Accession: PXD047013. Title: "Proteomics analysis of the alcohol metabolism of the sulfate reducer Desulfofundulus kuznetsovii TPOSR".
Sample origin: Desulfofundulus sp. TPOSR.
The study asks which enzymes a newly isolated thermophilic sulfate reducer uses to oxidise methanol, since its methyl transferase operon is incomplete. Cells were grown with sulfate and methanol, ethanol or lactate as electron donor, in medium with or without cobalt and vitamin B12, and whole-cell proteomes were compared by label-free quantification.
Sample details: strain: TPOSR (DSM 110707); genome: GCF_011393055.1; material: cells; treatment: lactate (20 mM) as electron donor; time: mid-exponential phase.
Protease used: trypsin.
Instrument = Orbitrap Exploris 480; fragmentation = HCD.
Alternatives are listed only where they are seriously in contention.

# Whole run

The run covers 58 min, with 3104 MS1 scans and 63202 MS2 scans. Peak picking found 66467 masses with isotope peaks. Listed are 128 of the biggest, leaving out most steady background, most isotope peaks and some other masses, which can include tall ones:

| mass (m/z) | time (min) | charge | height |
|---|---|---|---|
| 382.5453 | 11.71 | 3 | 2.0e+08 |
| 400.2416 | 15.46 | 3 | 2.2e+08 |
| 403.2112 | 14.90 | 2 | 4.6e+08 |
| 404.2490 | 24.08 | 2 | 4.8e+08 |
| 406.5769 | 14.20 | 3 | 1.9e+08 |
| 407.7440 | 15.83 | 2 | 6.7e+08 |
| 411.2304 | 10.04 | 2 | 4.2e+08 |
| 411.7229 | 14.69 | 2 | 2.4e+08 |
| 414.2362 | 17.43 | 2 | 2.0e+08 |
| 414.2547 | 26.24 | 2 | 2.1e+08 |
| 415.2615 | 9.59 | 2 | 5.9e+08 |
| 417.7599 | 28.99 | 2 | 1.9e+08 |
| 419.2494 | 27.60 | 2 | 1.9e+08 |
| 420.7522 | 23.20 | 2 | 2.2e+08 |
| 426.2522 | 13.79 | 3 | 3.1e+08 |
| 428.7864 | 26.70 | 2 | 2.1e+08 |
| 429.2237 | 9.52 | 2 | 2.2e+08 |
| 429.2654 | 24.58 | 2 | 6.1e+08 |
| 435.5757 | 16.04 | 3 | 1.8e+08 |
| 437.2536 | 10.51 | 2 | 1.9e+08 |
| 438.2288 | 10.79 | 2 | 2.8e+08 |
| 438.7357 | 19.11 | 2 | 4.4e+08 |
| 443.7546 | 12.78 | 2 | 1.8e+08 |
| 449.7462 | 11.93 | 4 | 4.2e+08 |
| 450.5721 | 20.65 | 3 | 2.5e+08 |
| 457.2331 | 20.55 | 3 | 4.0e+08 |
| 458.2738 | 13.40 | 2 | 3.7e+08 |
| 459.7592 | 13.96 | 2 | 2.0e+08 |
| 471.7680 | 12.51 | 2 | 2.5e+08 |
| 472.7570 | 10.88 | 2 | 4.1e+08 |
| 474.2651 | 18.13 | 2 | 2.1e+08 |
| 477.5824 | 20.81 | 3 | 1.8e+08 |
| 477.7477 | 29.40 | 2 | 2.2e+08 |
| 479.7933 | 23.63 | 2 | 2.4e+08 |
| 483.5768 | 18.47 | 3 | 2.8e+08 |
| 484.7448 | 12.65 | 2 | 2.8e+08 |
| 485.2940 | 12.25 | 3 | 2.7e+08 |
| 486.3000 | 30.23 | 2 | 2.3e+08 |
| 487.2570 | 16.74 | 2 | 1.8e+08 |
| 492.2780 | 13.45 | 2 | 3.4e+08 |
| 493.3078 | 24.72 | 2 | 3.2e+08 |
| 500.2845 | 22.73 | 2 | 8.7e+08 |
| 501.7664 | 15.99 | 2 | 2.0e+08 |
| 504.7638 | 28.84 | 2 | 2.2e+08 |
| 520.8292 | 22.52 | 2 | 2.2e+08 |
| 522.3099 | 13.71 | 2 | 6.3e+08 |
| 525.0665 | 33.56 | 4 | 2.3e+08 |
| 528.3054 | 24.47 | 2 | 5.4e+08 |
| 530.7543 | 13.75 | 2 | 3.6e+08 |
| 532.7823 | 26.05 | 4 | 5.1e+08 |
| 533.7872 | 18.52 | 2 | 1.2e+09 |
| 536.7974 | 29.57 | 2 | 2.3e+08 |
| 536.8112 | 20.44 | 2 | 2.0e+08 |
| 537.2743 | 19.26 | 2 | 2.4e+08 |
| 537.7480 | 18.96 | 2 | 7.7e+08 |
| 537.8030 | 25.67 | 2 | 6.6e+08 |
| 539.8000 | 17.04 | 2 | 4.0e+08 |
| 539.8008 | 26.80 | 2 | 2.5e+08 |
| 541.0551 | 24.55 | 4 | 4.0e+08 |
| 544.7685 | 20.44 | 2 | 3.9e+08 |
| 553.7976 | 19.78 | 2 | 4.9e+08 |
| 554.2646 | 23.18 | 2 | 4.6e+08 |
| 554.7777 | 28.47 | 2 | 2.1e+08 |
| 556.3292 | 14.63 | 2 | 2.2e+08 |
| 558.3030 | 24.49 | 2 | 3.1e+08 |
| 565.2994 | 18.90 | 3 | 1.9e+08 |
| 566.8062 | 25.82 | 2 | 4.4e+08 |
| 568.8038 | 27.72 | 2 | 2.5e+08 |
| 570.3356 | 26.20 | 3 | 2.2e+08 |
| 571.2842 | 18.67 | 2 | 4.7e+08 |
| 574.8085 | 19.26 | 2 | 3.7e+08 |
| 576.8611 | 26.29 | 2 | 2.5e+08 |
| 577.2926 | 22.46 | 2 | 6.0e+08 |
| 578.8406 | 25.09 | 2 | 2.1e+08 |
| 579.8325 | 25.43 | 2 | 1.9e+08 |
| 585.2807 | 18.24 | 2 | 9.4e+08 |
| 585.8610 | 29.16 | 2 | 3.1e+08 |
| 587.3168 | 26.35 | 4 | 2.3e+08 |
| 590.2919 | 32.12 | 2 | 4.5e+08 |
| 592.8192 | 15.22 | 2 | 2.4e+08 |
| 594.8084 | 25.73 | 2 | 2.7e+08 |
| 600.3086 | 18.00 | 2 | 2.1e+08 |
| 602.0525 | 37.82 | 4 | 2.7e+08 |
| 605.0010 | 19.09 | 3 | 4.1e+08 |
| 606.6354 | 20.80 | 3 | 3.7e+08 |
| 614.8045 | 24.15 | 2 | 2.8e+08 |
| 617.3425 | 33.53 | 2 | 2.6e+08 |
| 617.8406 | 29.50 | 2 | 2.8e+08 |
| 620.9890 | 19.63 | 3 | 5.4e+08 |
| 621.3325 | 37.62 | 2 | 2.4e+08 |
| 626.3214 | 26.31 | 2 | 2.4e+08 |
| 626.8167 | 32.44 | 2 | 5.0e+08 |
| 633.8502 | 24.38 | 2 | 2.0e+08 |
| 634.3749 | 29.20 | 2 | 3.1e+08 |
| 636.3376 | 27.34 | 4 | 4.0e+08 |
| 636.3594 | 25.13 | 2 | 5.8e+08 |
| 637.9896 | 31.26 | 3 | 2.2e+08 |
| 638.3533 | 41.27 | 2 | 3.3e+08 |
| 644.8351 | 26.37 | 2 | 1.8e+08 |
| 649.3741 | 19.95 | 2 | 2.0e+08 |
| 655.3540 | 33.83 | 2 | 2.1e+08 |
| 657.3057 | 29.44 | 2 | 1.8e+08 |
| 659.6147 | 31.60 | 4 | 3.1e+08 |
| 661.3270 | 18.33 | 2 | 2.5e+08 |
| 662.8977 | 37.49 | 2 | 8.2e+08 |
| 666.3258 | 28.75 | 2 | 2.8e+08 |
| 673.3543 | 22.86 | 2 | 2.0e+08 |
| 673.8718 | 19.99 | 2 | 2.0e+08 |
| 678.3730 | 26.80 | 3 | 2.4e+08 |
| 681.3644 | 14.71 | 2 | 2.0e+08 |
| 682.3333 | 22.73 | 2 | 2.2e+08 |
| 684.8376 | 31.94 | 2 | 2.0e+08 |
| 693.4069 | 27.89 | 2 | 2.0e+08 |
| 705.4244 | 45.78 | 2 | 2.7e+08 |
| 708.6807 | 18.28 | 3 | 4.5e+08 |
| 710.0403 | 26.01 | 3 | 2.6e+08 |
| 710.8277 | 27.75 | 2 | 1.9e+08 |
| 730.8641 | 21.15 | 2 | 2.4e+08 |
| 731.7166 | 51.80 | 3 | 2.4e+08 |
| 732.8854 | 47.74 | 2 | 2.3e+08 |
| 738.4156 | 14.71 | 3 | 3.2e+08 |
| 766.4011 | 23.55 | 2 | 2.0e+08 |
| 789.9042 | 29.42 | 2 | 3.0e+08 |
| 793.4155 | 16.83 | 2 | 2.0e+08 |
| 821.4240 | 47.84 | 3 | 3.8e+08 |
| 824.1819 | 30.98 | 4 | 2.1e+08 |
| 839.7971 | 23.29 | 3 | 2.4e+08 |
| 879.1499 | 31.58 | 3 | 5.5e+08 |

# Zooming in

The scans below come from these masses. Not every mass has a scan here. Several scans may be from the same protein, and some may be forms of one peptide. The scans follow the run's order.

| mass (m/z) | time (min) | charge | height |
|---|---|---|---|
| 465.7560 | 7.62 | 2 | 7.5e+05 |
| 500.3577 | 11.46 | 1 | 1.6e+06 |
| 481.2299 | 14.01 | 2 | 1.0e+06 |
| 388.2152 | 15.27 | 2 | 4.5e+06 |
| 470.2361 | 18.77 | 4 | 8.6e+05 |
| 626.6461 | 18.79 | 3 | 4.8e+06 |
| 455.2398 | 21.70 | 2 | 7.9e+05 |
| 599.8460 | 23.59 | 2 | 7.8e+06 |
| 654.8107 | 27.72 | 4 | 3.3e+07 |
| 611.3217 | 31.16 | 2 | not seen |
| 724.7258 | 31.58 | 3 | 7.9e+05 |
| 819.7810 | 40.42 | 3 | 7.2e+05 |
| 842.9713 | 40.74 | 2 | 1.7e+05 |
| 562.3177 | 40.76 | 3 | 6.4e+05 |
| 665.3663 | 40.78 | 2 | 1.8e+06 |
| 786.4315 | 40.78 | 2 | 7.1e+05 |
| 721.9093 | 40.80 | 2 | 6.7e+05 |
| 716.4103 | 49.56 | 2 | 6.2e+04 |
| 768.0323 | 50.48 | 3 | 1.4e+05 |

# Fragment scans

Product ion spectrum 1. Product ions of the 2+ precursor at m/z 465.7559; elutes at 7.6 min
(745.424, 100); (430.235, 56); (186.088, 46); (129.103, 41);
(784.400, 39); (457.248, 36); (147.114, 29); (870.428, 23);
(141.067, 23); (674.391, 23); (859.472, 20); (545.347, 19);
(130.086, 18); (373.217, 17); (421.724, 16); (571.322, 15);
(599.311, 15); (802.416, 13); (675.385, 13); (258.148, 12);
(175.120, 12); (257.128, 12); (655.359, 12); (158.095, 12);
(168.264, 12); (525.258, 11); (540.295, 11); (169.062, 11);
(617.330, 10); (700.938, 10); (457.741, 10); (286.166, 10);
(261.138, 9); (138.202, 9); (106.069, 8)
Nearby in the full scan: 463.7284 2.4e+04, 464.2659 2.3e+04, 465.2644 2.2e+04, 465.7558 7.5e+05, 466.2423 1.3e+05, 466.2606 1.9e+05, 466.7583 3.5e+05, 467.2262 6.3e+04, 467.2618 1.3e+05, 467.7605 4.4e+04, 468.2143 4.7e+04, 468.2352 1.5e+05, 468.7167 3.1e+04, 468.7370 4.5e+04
Peptide call: ANAERIEK
Assignment confidence: almost certain, 99%
Source protein: Trigger factor (tig, A0A1M6IYP4, Desulfofundulus thermosubterraneus)
Identified fragments: {"y1-H2O": 129.103, "y1-NH3": 130.086, "y1": 147.114, "a2": 158.095, "b2-NH3": 169.062, "b2": 186.088, "b3": 257.128, "y2-H2O": 258.148, "y6^2": 373.217, "y7-NH3^2": 421.724, "y7^2": 430.235, "parent-NH3^2": 457.248, "y4": 545.347, "b6": 655.359, "y5": 674.391, "y6": 745.424, "b7": 784.400, "y7": 859.472}

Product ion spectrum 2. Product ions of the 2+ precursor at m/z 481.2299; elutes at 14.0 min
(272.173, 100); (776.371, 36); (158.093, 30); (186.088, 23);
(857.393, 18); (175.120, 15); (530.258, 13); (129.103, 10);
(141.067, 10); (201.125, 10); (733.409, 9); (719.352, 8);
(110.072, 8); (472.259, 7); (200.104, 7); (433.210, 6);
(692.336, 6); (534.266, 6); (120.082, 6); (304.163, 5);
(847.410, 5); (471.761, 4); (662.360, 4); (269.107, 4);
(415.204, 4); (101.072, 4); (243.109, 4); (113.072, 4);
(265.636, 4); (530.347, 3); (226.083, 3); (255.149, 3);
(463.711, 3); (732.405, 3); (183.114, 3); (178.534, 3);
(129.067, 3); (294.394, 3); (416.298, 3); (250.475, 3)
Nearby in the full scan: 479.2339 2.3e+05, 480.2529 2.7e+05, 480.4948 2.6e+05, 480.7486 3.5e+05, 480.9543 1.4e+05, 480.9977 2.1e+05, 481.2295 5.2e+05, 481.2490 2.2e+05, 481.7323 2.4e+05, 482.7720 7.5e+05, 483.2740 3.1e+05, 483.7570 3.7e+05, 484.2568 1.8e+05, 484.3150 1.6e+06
Peptide call: NAGGQFDPR
Assignment confidence: almost certain, 99%
Source protein: HDIG domain-containing protein (SAMN02745219_00016, A0A1M6A5H9, Desulfofundulus thermosubterraneus)
Identified fragments: {"imm(Q)": 101.072, "imm(F)": 120.082, "internal AG": 129.067, "a2": 158.093, "y1": 175.120, "b2": 186.088, "b3-NH3": 226.083, "b3": 243.109, "y2-NH3": 255.149, "y2": 272.173, "y8-H2O^2": 415.204, "y4": 534.266, "y6": 719.352, "y7": 776.371, "y8": 847.410}

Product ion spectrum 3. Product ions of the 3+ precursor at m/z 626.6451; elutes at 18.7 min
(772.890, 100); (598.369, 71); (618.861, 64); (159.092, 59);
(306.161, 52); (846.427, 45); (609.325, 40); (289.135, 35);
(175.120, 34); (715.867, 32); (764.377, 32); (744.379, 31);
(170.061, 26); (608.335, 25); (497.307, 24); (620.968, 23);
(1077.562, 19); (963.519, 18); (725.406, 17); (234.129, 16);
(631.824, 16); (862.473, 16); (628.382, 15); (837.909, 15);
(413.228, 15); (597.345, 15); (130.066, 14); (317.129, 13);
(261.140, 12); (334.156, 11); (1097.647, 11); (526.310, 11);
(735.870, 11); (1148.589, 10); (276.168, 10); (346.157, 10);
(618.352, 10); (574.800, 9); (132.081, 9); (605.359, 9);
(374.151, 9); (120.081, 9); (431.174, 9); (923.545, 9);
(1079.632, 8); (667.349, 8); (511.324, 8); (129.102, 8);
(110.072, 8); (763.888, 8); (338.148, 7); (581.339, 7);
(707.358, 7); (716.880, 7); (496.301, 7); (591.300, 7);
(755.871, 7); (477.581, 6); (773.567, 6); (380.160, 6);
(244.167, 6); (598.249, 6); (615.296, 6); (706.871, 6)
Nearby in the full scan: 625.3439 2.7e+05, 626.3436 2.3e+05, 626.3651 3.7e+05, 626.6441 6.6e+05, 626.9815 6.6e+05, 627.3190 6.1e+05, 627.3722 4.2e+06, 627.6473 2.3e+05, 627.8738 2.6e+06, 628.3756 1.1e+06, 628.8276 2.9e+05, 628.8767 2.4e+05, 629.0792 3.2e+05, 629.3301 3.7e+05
Peptide call: WFGGPANANTHQALHTR
Assignment confidence: almost certain, 99%
Source protein: NAD(P)-dependent iron-only hydrogenase catalytic subunit (SAMN02745219_02958, A0A1M6KRP4, Desulfofundulus thermosubterraneus)
Identified fragments: {"imm(H)": 110.072, "imm(F)": 120.081, "imm(W)": 159.092, "y1": 175.120, "y2": 276.168, "a2": 306.161, "b2": 334.156, "y3": 413.228, "y4": 526.310, "y10^2": 574.800, "y5": 597.345, "parent-NH3^3": 620.968, "y11^2": 631.824, "y12^2": 667.349, "y13-H2O^2": 706.871, "y13-NH3^2": 707.358, "y13^2": 715.867, "y6": 725.406, "y14-NH3^2": 735.870, "y14^2": 744.379, "y15-H2O^2": 763.888, "y15-NH3^2": 764.377, "y15^2": 772.890, "y16-NH3^2": 837.909, "y16^2": 846.427, "y7": 862.473, "y8": 963.519, "y9": 1077.562, "y10": 1148.589}

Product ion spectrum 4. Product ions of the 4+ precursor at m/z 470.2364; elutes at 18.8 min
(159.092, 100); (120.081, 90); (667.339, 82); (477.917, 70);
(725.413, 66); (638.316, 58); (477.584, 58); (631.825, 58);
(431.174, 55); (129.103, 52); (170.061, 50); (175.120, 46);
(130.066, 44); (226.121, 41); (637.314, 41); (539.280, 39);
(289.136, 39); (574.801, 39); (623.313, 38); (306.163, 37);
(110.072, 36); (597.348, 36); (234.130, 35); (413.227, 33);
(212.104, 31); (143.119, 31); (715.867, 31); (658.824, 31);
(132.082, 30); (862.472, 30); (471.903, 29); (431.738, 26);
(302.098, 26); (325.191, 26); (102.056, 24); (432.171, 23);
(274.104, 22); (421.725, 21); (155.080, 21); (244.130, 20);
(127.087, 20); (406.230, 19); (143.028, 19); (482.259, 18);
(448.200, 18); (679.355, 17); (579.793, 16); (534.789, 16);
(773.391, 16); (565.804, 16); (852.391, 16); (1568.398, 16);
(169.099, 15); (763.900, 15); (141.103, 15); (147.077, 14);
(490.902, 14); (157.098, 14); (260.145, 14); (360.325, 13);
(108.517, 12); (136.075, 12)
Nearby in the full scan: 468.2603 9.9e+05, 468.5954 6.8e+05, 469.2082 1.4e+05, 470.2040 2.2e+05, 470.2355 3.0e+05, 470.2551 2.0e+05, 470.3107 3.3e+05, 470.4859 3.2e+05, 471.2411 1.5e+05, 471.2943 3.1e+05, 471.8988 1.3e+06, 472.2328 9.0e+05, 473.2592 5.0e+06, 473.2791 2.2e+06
The same neutral mass as scan 3, at another charge and at about the same time. Shared peaks include that scan's y3, y5, y6, y7, y10^2, y11^2, y12^2 and y13^2.
Peptide call: WFGGPANANTHQALHTR
Assignment confidence: almost certain, 99%
Source protein: NAD(P)-dependent iron-only hydrogenase catalytic subunit (SAMN02745219_02958, A0A1M6KRP4, Desulfofundulus thermosubterraneus)
Identified fragments: {"imm(H)": 110.072, "imm(F)": 120.081, "internal PA-CO": 141.103, "imm(W)": 159.092, "internal PA": 169.099, "y1": 175.120, "internal GGP": 212.104, "internal GPA": 226.121, "a2": 306.163, "y3": 413.227, "y7^2": 431.738, "b4": 448.200, "y13^3": 477.584, "y13^3 13C": 477.917, "y8^2": 482.259, "y9^2": 539.280, "y10-H2O^2": 565.804, "y10^2": 574.801, "y5": 597.348, "y11-NH3^2": 623.313, "y11^2": 631.825, "y12-NH3^2": 658.824, "y12^2": 667.339, "y13^2": 715.867, "y6": 725.413, "b16^2": 852.391, "y7": 862.472}

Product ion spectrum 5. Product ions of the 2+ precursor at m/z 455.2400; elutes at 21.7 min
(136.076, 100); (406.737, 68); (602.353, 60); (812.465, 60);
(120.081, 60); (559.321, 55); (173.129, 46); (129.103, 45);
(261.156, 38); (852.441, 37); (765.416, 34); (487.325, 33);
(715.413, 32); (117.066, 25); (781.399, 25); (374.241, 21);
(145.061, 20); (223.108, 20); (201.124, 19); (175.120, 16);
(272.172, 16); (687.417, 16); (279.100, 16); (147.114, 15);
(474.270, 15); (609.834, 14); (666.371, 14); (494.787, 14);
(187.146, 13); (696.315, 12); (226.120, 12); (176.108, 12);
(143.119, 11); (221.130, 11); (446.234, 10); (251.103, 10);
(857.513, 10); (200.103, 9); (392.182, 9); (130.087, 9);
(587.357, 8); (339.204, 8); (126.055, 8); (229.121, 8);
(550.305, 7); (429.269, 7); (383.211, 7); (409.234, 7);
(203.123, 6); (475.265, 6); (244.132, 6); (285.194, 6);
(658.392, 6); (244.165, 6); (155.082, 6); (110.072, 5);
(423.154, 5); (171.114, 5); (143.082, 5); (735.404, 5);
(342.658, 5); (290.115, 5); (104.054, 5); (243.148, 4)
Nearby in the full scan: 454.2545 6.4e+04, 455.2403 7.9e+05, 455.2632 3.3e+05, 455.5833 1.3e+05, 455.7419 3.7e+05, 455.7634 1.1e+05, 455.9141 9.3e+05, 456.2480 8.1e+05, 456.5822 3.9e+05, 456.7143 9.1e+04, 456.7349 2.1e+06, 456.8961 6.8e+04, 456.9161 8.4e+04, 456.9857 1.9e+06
Peptide call: GSYDILNK
Assignment confidence: almost certain, 99%
Source protein: NAD(P)-dependent iron-only hydrogenase catalytic subunit (SAMN02745219_02958, A0A1M6KRP4, Desulfofundulus thermosubterraneus)
Identified fragments: {"a2": 117.066, "y1-H2O": 129.103, "y1-NH3": 130.087, "imm(Y)": 136.076, "b2": 145.061, "y1": 147.114, "y2-H2O": 243.148, "y2-NH3": 244.132, "y4^2": 244.165, "y2": 261.156, "b3-H2O": 290.115, "y3": 374.241, "y6^2": 383.211, "internal YDI": 392.182, "b4": 423.154, "parent-H2O^2": 446.234, "y4": 487.325, "y5": 602.353, "y6": 765.416, "y7": 852.441}

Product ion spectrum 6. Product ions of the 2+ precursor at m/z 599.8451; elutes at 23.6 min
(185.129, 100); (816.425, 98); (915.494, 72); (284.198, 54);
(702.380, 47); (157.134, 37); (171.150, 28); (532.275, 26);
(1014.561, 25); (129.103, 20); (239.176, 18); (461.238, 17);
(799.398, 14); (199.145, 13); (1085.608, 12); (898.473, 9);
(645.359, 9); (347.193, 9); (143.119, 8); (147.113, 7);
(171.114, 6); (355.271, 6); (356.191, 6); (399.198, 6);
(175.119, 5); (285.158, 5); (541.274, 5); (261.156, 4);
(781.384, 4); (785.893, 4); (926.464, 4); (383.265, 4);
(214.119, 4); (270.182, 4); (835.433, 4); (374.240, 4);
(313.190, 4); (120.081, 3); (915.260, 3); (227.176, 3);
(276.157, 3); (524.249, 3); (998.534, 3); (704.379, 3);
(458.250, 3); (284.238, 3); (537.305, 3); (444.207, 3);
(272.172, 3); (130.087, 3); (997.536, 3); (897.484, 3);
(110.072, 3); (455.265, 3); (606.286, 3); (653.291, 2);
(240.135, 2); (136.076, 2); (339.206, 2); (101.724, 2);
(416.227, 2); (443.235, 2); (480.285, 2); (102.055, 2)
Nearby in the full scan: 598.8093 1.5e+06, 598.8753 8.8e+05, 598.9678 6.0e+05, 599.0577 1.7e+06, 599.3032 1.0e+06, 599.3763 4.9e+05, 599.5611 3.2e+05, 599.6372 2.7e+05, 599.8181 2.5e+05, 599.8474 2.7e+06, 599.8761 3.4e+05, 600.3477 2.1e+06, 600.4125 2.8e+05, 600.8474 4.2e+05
Peptide call: LAVVNGLANAEK
Assignment confidence: almost certain, 99%
Source protein: NAD(P)-dependent iron-only hydrogenase catalytic subunit (SAMN02745219_02958, A0A1M6KRP4, Desulfofundulus thermosubterraneus)
Identified fragments: {"imm(E)": 102.055, "y1-H2O": 129.103, "y1-NH3": 130.087, "internal AV-CO": 143.119, "y1": 147.113, "a2": 157.134, "internal AV": 171.114, "internal VV-CO": 171.150, "b2": 185.129, "internal VV": 199.145, "internal VN": 214.119, "internal AVV": 270.182, "y2": 276.157, "b3": 284.198, "internal NGL": 285.158, "internal VVN": 313.190, "y3": 347.193, "a4": 355.271, "internal NGLA": 356.191, "b4": 383.265, "y4-NH3": 444.207, "y9^2": 458.250, "y4": 461.238, "b5-NH3": 480.285, "y5": 532.275, "b6-NH3": 537.305, "y6": 645.359, "y7": 702.380, "y8-NH3": 799.398, "y8": 816.425, "y9-H2O": 897.484, "y9-NH3": 898.473, "y9": 915.494, "y10-NH3": 997.536, "y10-NH3 13C": 998.534, "y10": 1014.561, "y11": 1085.608}

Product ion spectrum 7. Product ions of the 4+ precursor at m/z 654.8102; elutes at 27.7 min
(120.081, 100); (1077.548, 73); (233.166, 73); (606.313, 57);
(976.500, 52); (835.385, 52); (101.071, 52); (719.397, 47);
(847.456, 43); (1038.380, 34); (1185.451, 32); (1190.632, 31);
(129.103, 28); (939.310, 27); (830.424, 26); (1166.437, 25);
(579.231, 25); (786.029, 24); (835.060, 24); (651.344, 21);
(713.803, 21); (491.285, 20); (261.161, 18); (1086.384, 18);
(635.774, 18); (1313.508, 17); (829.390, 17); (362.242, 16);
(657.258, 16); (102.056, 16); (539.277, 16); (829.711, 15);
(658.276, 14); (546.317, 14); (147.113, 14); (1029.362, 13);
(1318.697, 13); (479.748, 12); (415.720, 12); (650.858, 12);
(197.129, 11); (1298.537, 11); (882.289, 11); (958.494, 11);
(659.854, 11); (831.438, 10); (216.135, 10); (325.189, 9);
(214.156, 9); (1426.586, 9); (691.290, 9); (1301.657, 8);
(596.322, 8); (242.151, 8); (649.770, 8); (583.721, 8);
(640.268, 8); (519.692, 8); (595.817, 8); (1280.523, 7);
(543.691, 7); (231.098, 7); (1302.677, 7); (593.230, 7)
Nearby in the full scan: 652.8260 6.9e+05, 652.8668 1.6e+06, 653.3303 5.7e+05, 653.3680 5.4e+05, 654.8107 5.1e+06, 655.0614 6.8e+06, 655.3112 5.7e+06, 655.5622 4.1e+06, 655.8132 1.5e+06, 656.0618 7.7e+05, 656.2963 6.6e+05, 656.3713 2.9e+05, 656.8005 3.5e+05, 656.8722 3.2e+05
Peptide call: none found

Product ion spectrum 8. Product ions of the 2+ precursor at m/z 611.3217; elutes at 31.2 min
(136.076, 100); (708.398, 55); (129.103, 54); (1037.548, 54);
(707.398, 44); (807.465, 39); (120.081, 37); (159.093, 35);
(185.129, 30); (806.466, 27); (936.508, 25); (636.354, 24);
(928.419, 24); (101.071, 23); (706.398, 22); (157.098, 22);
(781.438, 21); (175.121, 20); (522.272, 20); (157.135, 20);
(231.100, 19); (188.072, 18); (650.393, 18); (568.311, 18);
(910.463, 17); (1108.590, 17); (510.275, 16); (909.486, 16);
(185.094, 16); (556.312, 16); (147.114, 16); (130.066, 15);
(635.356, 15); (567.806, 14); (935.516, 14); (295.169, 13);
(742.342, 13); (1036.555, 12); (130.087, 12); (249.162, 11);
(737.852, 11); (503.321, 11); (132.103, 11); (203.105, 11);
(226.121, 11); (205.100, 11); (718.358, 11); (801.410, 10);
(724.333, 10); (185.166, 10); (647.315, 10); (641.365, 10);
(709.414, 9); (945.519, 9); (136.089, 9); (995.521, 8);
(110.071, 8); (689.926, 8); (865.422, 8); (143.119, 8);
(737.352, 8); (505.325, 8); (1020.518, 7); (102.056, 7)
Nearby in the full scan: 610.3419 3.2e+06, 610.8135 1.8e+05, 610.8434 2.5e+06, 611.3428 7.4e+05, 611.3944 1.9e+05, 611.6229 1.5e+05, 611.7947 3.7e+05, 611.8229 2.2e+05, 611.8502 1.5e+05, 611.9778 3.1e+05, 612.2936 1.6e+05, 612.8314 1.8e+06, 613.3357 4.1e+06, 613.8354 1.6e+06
Peptide call: SPQQMFGSLVK
Assignment confidence: almost certain, 99%
Source protein: NAD(P)-dependent iron-only hydrogenase catalytic subunit (SAMN02745219_02958, A0A1M6KRP4, Desulfofundulus thermosubterraneus)
Identified fragments: {"imm(Q)": 101.071, "imm(F)": 120.081, "y1-H2O": 129.103, "y1-NH3": 130.087, "y1": 147.114, "a2": 157.098, "b2": 185.094, "y5": 503.321, "y9-H2O^2": 510.275, "y10^2": 567.806, "y10^2 13C": 568.311, "y6": 650.393, "y7": 781.438, "y8": 909.486, "y9-NH3": 1020.518, "y9": 1037.548}

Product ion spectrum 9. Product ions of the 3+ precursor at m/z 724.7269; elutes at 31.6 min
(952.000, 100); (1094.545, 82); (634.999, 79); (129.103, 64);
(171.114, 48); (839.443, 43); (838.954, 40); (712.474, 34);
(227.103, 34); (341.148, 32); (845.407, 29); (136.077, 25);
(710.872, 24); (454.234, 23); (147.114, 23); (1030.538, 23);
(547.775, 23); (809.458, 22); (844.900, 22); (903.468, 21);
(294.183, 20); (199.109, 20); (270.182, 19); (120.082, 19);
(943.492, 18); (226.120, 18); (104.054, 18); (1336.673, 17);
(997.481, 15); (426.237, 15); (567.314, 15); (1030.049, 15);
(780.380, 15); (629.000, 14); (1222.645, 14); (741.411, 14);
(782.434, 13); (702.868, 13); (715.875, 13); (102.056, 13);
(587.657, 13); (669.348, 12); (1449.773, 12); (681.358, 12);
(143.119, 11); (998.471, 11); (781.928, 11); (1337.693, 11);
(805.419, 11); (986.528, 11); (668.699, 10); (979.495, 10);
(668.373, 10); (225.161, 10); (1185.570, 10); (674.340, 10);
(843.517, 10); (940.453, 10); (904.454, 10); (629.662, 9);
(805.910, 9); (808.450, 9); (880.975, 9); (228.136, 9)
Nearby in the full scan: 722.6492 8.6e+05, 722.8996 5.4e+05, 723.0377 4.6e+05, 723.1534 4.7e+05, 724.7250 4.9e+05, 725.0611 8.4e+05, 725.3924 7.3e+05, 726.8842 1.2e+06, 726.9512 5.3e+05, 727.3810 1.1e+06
Peptide call: not identified

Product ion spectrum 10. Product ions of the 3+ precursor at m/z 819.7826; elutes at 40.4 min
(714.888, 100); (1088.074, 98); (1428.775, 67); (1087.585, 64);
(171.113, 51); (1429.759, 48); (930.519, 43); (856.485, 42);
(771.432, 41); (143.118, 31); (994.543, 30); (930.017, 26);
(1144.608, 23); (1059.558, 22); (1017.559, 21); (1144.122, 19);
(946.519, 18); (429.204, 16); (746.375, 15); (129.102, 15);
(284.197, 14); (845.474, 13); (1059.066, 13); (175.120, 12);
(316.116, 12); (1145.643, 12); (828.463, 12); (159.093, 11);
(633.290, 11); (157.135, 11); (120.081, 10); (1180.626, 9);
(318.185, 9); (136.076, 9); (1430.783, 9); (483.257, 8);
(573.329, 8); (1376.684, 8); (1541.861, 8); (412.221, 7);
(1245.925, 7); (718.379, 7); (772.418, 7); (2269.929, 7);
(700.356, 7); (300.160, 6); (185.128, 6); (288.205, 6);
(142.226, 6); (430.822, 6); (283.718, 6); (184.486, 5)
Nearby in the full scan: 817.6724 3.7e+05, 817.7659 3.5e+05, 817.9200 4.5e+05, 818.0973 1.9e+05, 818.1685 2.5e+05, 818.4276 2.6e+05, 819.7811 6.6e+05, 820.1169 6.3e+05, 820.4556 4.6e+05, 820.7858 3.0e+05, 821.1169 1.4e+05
Peptide call: unassigned

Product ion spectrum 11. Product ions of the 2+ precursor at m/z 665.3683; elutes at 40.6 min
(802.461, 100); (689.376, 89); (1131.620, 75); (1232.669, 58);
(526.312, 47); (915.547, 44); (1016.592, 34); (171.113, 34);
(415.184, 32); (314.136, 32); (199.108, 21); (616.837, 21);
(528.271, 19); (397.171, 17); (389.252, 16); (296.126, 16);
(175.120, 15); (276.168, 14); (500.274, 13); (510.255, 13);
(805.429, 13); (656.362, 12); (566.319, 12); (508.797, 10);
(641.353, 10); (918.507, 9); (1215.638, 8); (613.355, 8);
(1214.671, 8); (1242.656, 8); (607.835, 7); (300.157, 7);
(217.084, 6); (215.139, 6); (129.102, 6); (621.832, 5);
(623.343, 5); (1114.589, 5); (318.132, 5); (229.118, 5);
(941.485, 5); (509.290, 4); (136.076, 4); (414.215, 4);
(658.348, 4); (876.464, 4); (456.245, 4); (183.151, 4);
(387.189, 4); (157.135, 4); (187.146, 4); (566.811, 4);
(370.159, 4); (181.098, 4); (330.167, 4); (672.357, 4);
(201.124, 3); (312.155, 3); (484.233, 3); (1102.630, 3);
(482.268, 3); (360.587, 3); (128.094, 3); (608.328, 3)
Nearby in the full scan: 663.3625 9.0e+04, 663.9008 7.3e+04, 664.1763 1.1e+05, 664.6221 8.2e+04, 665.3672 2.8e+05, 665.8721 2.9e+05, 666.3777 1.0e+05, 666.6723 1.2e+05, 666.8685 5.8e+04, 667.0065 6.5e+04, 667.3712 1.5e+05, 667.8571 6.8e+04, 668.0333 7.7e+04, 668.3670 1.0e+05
Peptide call: PTDTLLYHLTR
Assignment confidence: almost certain, 99%
Source protein: Formate dehydrogenase (GFC01_04340, A0A6N7INC2, Desulfofundulus thermobenzoicus)
Identified fragments: {"imm(Y)": 136.076, "a2": 171.113, "y1": 175.120, "b2-H2O": 181.098, "internal TL-CO": 187.146, "b2": 199.108, "internal TL": 215.139, "internal TD": 217.084, "y2": 276.168, "b3-H2O": 296.126, "internal DTL-H2O": 312.155, "b3": 314.136, "internal TDT": 318.132, "internal DTL": 330.167, "a4": 387.189, "y3": 389.252, "b4-H2O": 397.171, "internal LYH": 414.215, "b4": 415.184, "a5": 500.274, "y8^2": 508.797, "y4-NH3": 509.290, "b5-H2O": 510.255, "y4": 526.312, "b5": 528.271, "y9^2": 566.319, "y10-H2O^2": 607.835, "y10-NH3^2": 608.328, "a6": 613.355, "y10^2": 616.837, "b6-H2O": 623.343, "b6": 641.353, "parent-H2O^2": 656.362, "y5": 689.376, "y6": 802.461, "y7": 915.547, "b8": 941.485, "y8": 1016.592, "y9-NH3": 1114.589, "y9": 1131.620, "y10-NH3": 1215.638, "y10": 1232.669}

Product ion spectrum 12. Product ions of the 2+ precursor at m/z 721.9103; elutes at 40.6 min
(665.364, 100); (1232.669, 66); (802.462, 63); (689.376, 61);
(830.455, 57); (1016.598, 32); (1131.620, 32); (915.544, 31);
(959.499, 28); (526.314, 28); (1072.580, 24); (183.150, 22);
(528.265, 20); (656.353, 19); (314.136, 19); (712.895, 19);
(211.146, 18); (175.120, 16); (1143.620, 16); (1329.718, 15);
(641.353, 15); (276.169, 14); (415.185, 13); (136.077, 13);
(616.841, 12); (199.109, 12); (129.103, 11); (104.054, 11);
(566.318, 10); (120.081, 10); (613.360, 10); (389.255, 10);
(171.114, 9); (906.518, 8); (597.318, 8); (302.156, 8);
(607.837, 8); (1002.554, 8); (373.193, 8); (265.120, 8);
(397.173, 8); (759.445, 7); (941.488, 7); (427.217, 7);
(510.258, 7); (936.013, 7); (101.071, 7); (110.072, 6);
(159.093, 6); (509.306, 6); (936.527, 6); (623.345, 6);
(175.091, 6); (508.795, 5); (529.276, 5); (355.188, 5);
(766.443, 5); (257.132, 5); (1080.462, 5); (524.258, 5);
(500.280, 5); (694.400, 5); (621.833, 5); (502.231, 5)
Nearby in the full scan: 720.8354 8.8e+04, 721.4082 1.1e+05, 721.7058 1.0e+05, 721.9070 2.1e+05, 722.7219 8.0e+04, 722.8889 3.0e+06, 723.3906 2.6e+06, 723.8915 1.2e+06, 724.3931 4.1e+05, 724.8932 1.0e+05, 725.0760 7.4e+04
Relative to scan 11, this peptide measures about 113.08 Da heavier. The two peak together, so the shorter may have broken off the longer in the ion source. The peaks in common include scan 11's y6, y7, y8, y8^2, y9, y9^2, y10 and y10^2. Moved by the same mass: that scan's b3 to 427.217 (b4 here), b4 to 528.265 (b5 here), b5 to 641.353 (b6 here).
Peptide call: LPTDTLLYHLTR
Assignment confidence: almost certain, 99%
Source protein: Formate dehydrogenase (GFC01_04340, A0A6N7INC2, Desulfofundulus thermobenzoicus)
Identified fragments: {"imm(H)": 110.072, "imm(Y)": 136.077, "internal PT-CO": 171.114, "y1": 175.120, "a2": 183.150, "internal PT": 199.109, "b2": 211.146, "y2": 276.169, "internal PTD": 314.136, "y3": 389.255, "internal PTDT": 415.185, "b4": 427.217, "y8-NH3^2": 500.280, "y8^2": 508.795, "b5-H2O": 510.258, "y4": 526.314, "b5": 528.265, "y9^2": 566.318, "y10-H2O^2": 607.837, "a6": 613.360, "y10^2": 616.841, "b6-H2O": 623.345, "b6": 641.353, "y11-H2O^2": 656.353, "y11^2": 665.364, "y5": 689.376, "parent-H2O^2": 712.895, "y6": 802.462, "y7": 915.544, "y8": 1016.598, "y9": 1131.620, "y10": 1232.669, "y11": 1329.718}

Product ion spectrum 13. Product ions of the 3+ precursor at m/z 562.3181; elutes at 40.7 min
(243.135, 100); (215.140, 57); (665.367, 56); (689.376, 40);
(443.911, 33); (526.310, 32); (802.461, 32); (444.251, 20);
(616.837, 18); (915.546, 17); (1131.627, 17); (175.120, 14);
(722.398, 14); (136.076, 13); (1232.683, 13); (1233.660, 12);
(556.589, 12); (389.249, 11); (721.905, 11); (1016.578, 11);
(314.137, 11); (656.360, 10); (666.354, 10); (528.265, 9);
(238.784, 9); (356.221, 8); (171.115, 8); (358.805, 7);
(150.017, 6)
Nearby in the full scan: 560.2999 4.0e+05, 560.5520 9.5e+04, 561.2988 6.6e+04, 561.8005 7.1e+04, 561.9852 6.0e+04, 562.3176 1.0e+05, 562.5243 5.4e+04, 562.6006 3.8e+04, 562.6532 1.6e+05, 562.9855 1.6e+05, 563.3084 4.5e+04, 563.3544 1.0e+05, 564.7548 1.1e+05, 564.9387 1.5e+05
Compared with scan 12, the neutral mass is about 242.13 Da heavier. Recurring here: scan 12's y5, y6, y7, y8, y9, y10, y10^2 and y11^2.
Peptide call: LELPTDTLLYHLTR
Assignment confidence: almost certain, 99%
Source protein: Formate dehydrogenase (GFC01_04340, A0A6N7INC2, Desulfofundulus thermobenzoicus)
Identified fragments: {"imm(Y)": 136.076, "y1": 175.120, "a2": 215.140, "b2": 243.135, "internal PTD": 314.137, "b3": 356.221, "y3": 389.249, "y11^3": 443.911, "y4": 526.310, "y10^2": 616.837, "y11-H2O^2": 656.360, "y11^2": 665.367, "y5": 689.376, "y12^2": 721.905, "y6": 802.461, "y7": 915.546, "y8": 1016.578, "y9": 1131.627, "y10": 1232.683}

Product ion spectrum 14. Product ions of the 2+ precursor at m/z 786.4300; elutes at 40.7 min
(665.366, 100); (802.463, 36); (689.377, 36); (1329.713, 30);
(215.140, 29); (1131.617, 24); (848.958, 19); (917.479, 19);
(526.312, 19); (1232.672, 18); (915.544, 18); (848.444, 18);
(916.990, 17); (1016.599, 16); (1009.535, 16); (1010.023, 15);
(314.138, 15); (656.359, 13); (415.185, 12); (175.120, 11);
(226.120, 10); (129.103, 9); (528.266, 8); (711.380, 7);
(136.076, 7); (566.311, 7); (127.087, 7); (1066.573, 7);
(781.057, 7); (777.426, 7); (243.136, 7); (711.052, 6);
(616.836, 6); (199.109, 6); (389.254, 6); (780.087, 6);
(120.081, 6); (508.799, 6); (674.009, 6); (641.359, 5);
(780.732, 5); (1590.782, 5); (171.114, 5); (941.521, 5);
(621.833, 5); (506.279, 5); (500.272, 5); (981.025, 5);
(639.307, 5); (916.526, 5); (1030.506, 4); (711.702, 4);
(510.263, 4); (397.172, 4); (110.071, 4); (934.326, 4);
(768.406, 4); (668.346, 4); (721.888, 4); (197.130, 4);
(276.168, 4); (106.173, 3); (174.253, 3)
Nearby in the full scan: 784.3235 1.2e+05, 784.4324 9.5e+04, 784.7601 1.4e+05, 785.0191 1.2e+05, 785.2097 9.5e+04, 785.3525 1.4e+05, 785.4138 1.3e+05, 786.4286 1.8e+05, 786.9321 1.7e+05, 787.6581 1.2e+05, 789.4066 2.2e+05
Compared with scan 13, the neutral mass is about 113.09 Da lighter. The two peak together, so the shorter may have broken off the longer in the ion source. The peaks in common include that scan's y5, y6, y7, y8, y9, y10, y10^2 and y11^2. Moved by the same mass: scan 13's b3 to 243.136 (b2 here).
Peptide call: ELPTDTLLYHLTR
Assignment confidence: almost certain, 99%
Source protein: Formate dehydrogenase (GFC01_04340, A0A6N7INC2, Desulfofundulus thermobenzoicus)
Identified fragments: {"imm(H)": 110.071, "imm(Y)": 136.076, "internal PT-CO": 171.114, "y1": 175.120, "internal PT": 199.109, "a2": 215.140, "b2": 243.136, "y2": 276.168, "internal PTD": 314.138, "y3": 389.254, "internal PTDT": 415.185, "y8^2": 508.799, "y4": 526.312, "internal PTDTL": 528.266, "y9^2": 566.311, "y10^2": 616.836, "b6-H2O": 639.307, "y11-H2O^2": 656.359, "y11^2": 665.366, "y5": 689.377, "parent-H2O^2": 777.426, "y6": 802.463, "y7": 915.544, "y8": 1016.599, "y9": 1131.617, "y10": 1232.672, "y11": 1329.713}

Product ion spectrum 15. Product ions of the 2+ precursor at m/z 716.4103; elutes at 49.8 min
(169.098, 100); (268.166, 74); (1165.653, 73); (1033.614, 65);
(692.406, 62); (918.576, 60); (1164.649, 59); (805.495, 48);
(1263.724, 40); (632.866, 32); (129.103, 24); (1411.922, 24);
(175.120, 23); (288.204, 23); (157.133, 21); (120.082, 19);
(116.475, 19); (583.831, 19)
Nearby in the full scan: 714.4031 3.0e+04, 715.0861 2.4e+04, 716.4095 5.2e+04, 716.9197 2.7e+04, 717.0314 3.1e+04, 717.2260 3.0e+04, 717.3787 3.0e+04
Peptide call: PAVMDLIFKEIR
Assignment confidence: almost certain, 99%
Source protein: a variant or close relative of Predicted Zn-dependent peptidase (SAMN02745219_00318, A0A1M6B6A6, Desulfofundulus thermosubterraneus)
Identified fragments: {"imm(F)": 120.082, "b2": 169.098, "y1": 175.120, "b3": 268.166, "y2": 288.204, "y5": 692.406, "y6": 805.495, "y7": 918.576, "y8": 1033.614, "y9": 1164.649, "y9 13C": 1165.653, "y10": 1263.724}

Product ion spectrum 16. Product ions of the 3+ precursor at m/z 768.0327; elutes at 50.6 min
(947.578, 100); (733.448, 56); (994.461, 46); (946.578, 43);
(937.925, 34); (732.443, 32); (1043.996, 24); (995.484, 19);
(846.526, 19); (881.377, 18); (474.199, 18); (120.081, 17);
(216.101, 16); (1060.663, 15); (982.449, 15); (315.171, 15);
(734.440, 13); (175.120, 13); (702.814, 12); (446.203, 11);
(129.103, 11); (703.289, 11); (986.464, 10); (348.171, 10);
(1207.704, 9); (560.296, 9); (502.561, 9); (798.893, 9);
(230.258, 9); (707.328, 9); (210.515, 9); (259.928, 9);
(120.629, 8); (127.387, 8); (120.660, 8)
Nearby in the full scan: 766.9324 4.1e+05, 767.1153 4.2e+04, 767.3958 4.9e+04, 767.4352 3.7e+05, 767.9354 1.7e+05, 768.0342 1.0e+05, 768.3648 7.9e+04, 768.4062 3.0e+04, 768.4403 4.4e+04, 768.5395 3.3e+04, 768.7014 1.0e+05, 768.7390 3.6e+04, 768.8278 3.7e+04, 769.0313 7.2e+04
Peptide call: NTVLLEVEVDADQFSQAMDR + a sodium ion in place of a proton (+21.982 Da) (site open)
Assignment confidence: about even, 40%
Source protein: Trigger factor (tig, A0A1M6IYP4, Desulfofundulus thermosubterraneus), if the peptide is right
Identified fragments: {"imm(F)": 120.081, "y1": 175.120, "b2": 216.101, "b3": 315.171, "y6": 707.328, "y15^2": 881.377, "y16^2": 937.925, "y8": 982.449, "y17^2": 994.461, "y18^2": 1043.996}

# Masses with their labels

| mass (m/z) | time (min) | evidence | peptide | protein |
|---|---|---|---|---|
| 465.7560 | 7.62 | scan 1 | ANAERIEK | tig |
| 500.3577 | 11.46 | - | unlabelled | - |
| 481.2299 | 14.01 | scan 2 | NAGGQFDPR | HDIG domain-containing protein (A0A1M6A5H9) |
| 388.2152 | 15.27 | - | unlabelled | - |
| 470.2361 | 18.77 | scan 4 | WFGGPANANTHQALHTR | NAD(P)-dependent iron-only hydrogenase catalytic subunit (A0A1M6KRP4) |
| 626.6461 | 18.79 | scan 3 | WFGGPANANTHQALHTR | NAD(P)-dependent iron-only hydrogenase catalytic subunit (A0A1M6KRP4) |
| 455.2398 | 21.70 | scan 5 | GSYDILNK | NAD(P)-dependent iron-only hydrogenase catalytic subunit (A0A1M6KRP4) |
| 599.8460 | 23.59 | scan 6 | LAVVNGLANAEK | NAD(P)-dependent iron-only hydrogenase catalytic subunit (A0A1M6KRP4) |
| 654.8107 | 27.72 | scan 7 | unlabelled | - |
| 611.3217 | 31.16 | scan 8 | SPQQMFGSLVK | NAD(P)-dependent iron-only hydrogenase catalytic subunit (A0A1M6KRP4) |
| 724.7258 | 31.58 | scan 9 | unlabelled | - |
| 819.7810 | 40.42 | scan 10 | unlabelled | - |
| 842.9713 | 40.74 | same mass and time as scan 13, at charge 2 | LELPTDTLLYHLTR | Formate dehydrogenase (A0A6N7INC2) |
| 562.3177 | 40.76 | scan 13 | LELPTDTLLYHLTR | Formate dehydrogenase (A0A6N7INC2) |
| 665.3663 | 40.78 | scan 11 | PTDTLLYHLTR | Formate dehydrogenase (A0A6N7INC2) |
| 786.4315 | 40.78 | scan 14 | ELPTDTLLYHLTR | Formate dehydrogenase (A0A6N7INC2) |
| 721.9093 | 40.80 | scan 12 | LPTDTLLYHLTR | Formate dehydrogenase (A0A6N7INC2) |
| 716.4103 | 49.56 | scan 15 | PAVMDLIFKEIR | a variant or close relative of Predicted Zn-dependent peptidase (A0A1M6B6A6) |
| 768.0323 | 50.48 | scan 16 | NTVLLEVEVDADQFSQAMDR plus a sodium ion in place of a proton (+21.982 Da), site not determined (only a guess) | tig, if the peptide is right |

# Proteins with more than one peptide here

- Scans 3, 4, 5, 6 and 8: 4 peptides of NAD(P)-dependent iron-only hydrogenase catalytic subunit (SAMN02745219_02958, A0A1M6KRP4, Desulfofundulus thermosubterraneus). These scans cover residues 327-337, 472-483, 554-570 and 607-614 of its 678 residues.
- Scans 11, 12, 13 and 14: 4 peptides of Formate dehydrogenase (GFC01_04340, A0A6N7INC2, Desulfofundulus thermobenzoicus). These scans cover residues 298-311 of its 375 residues.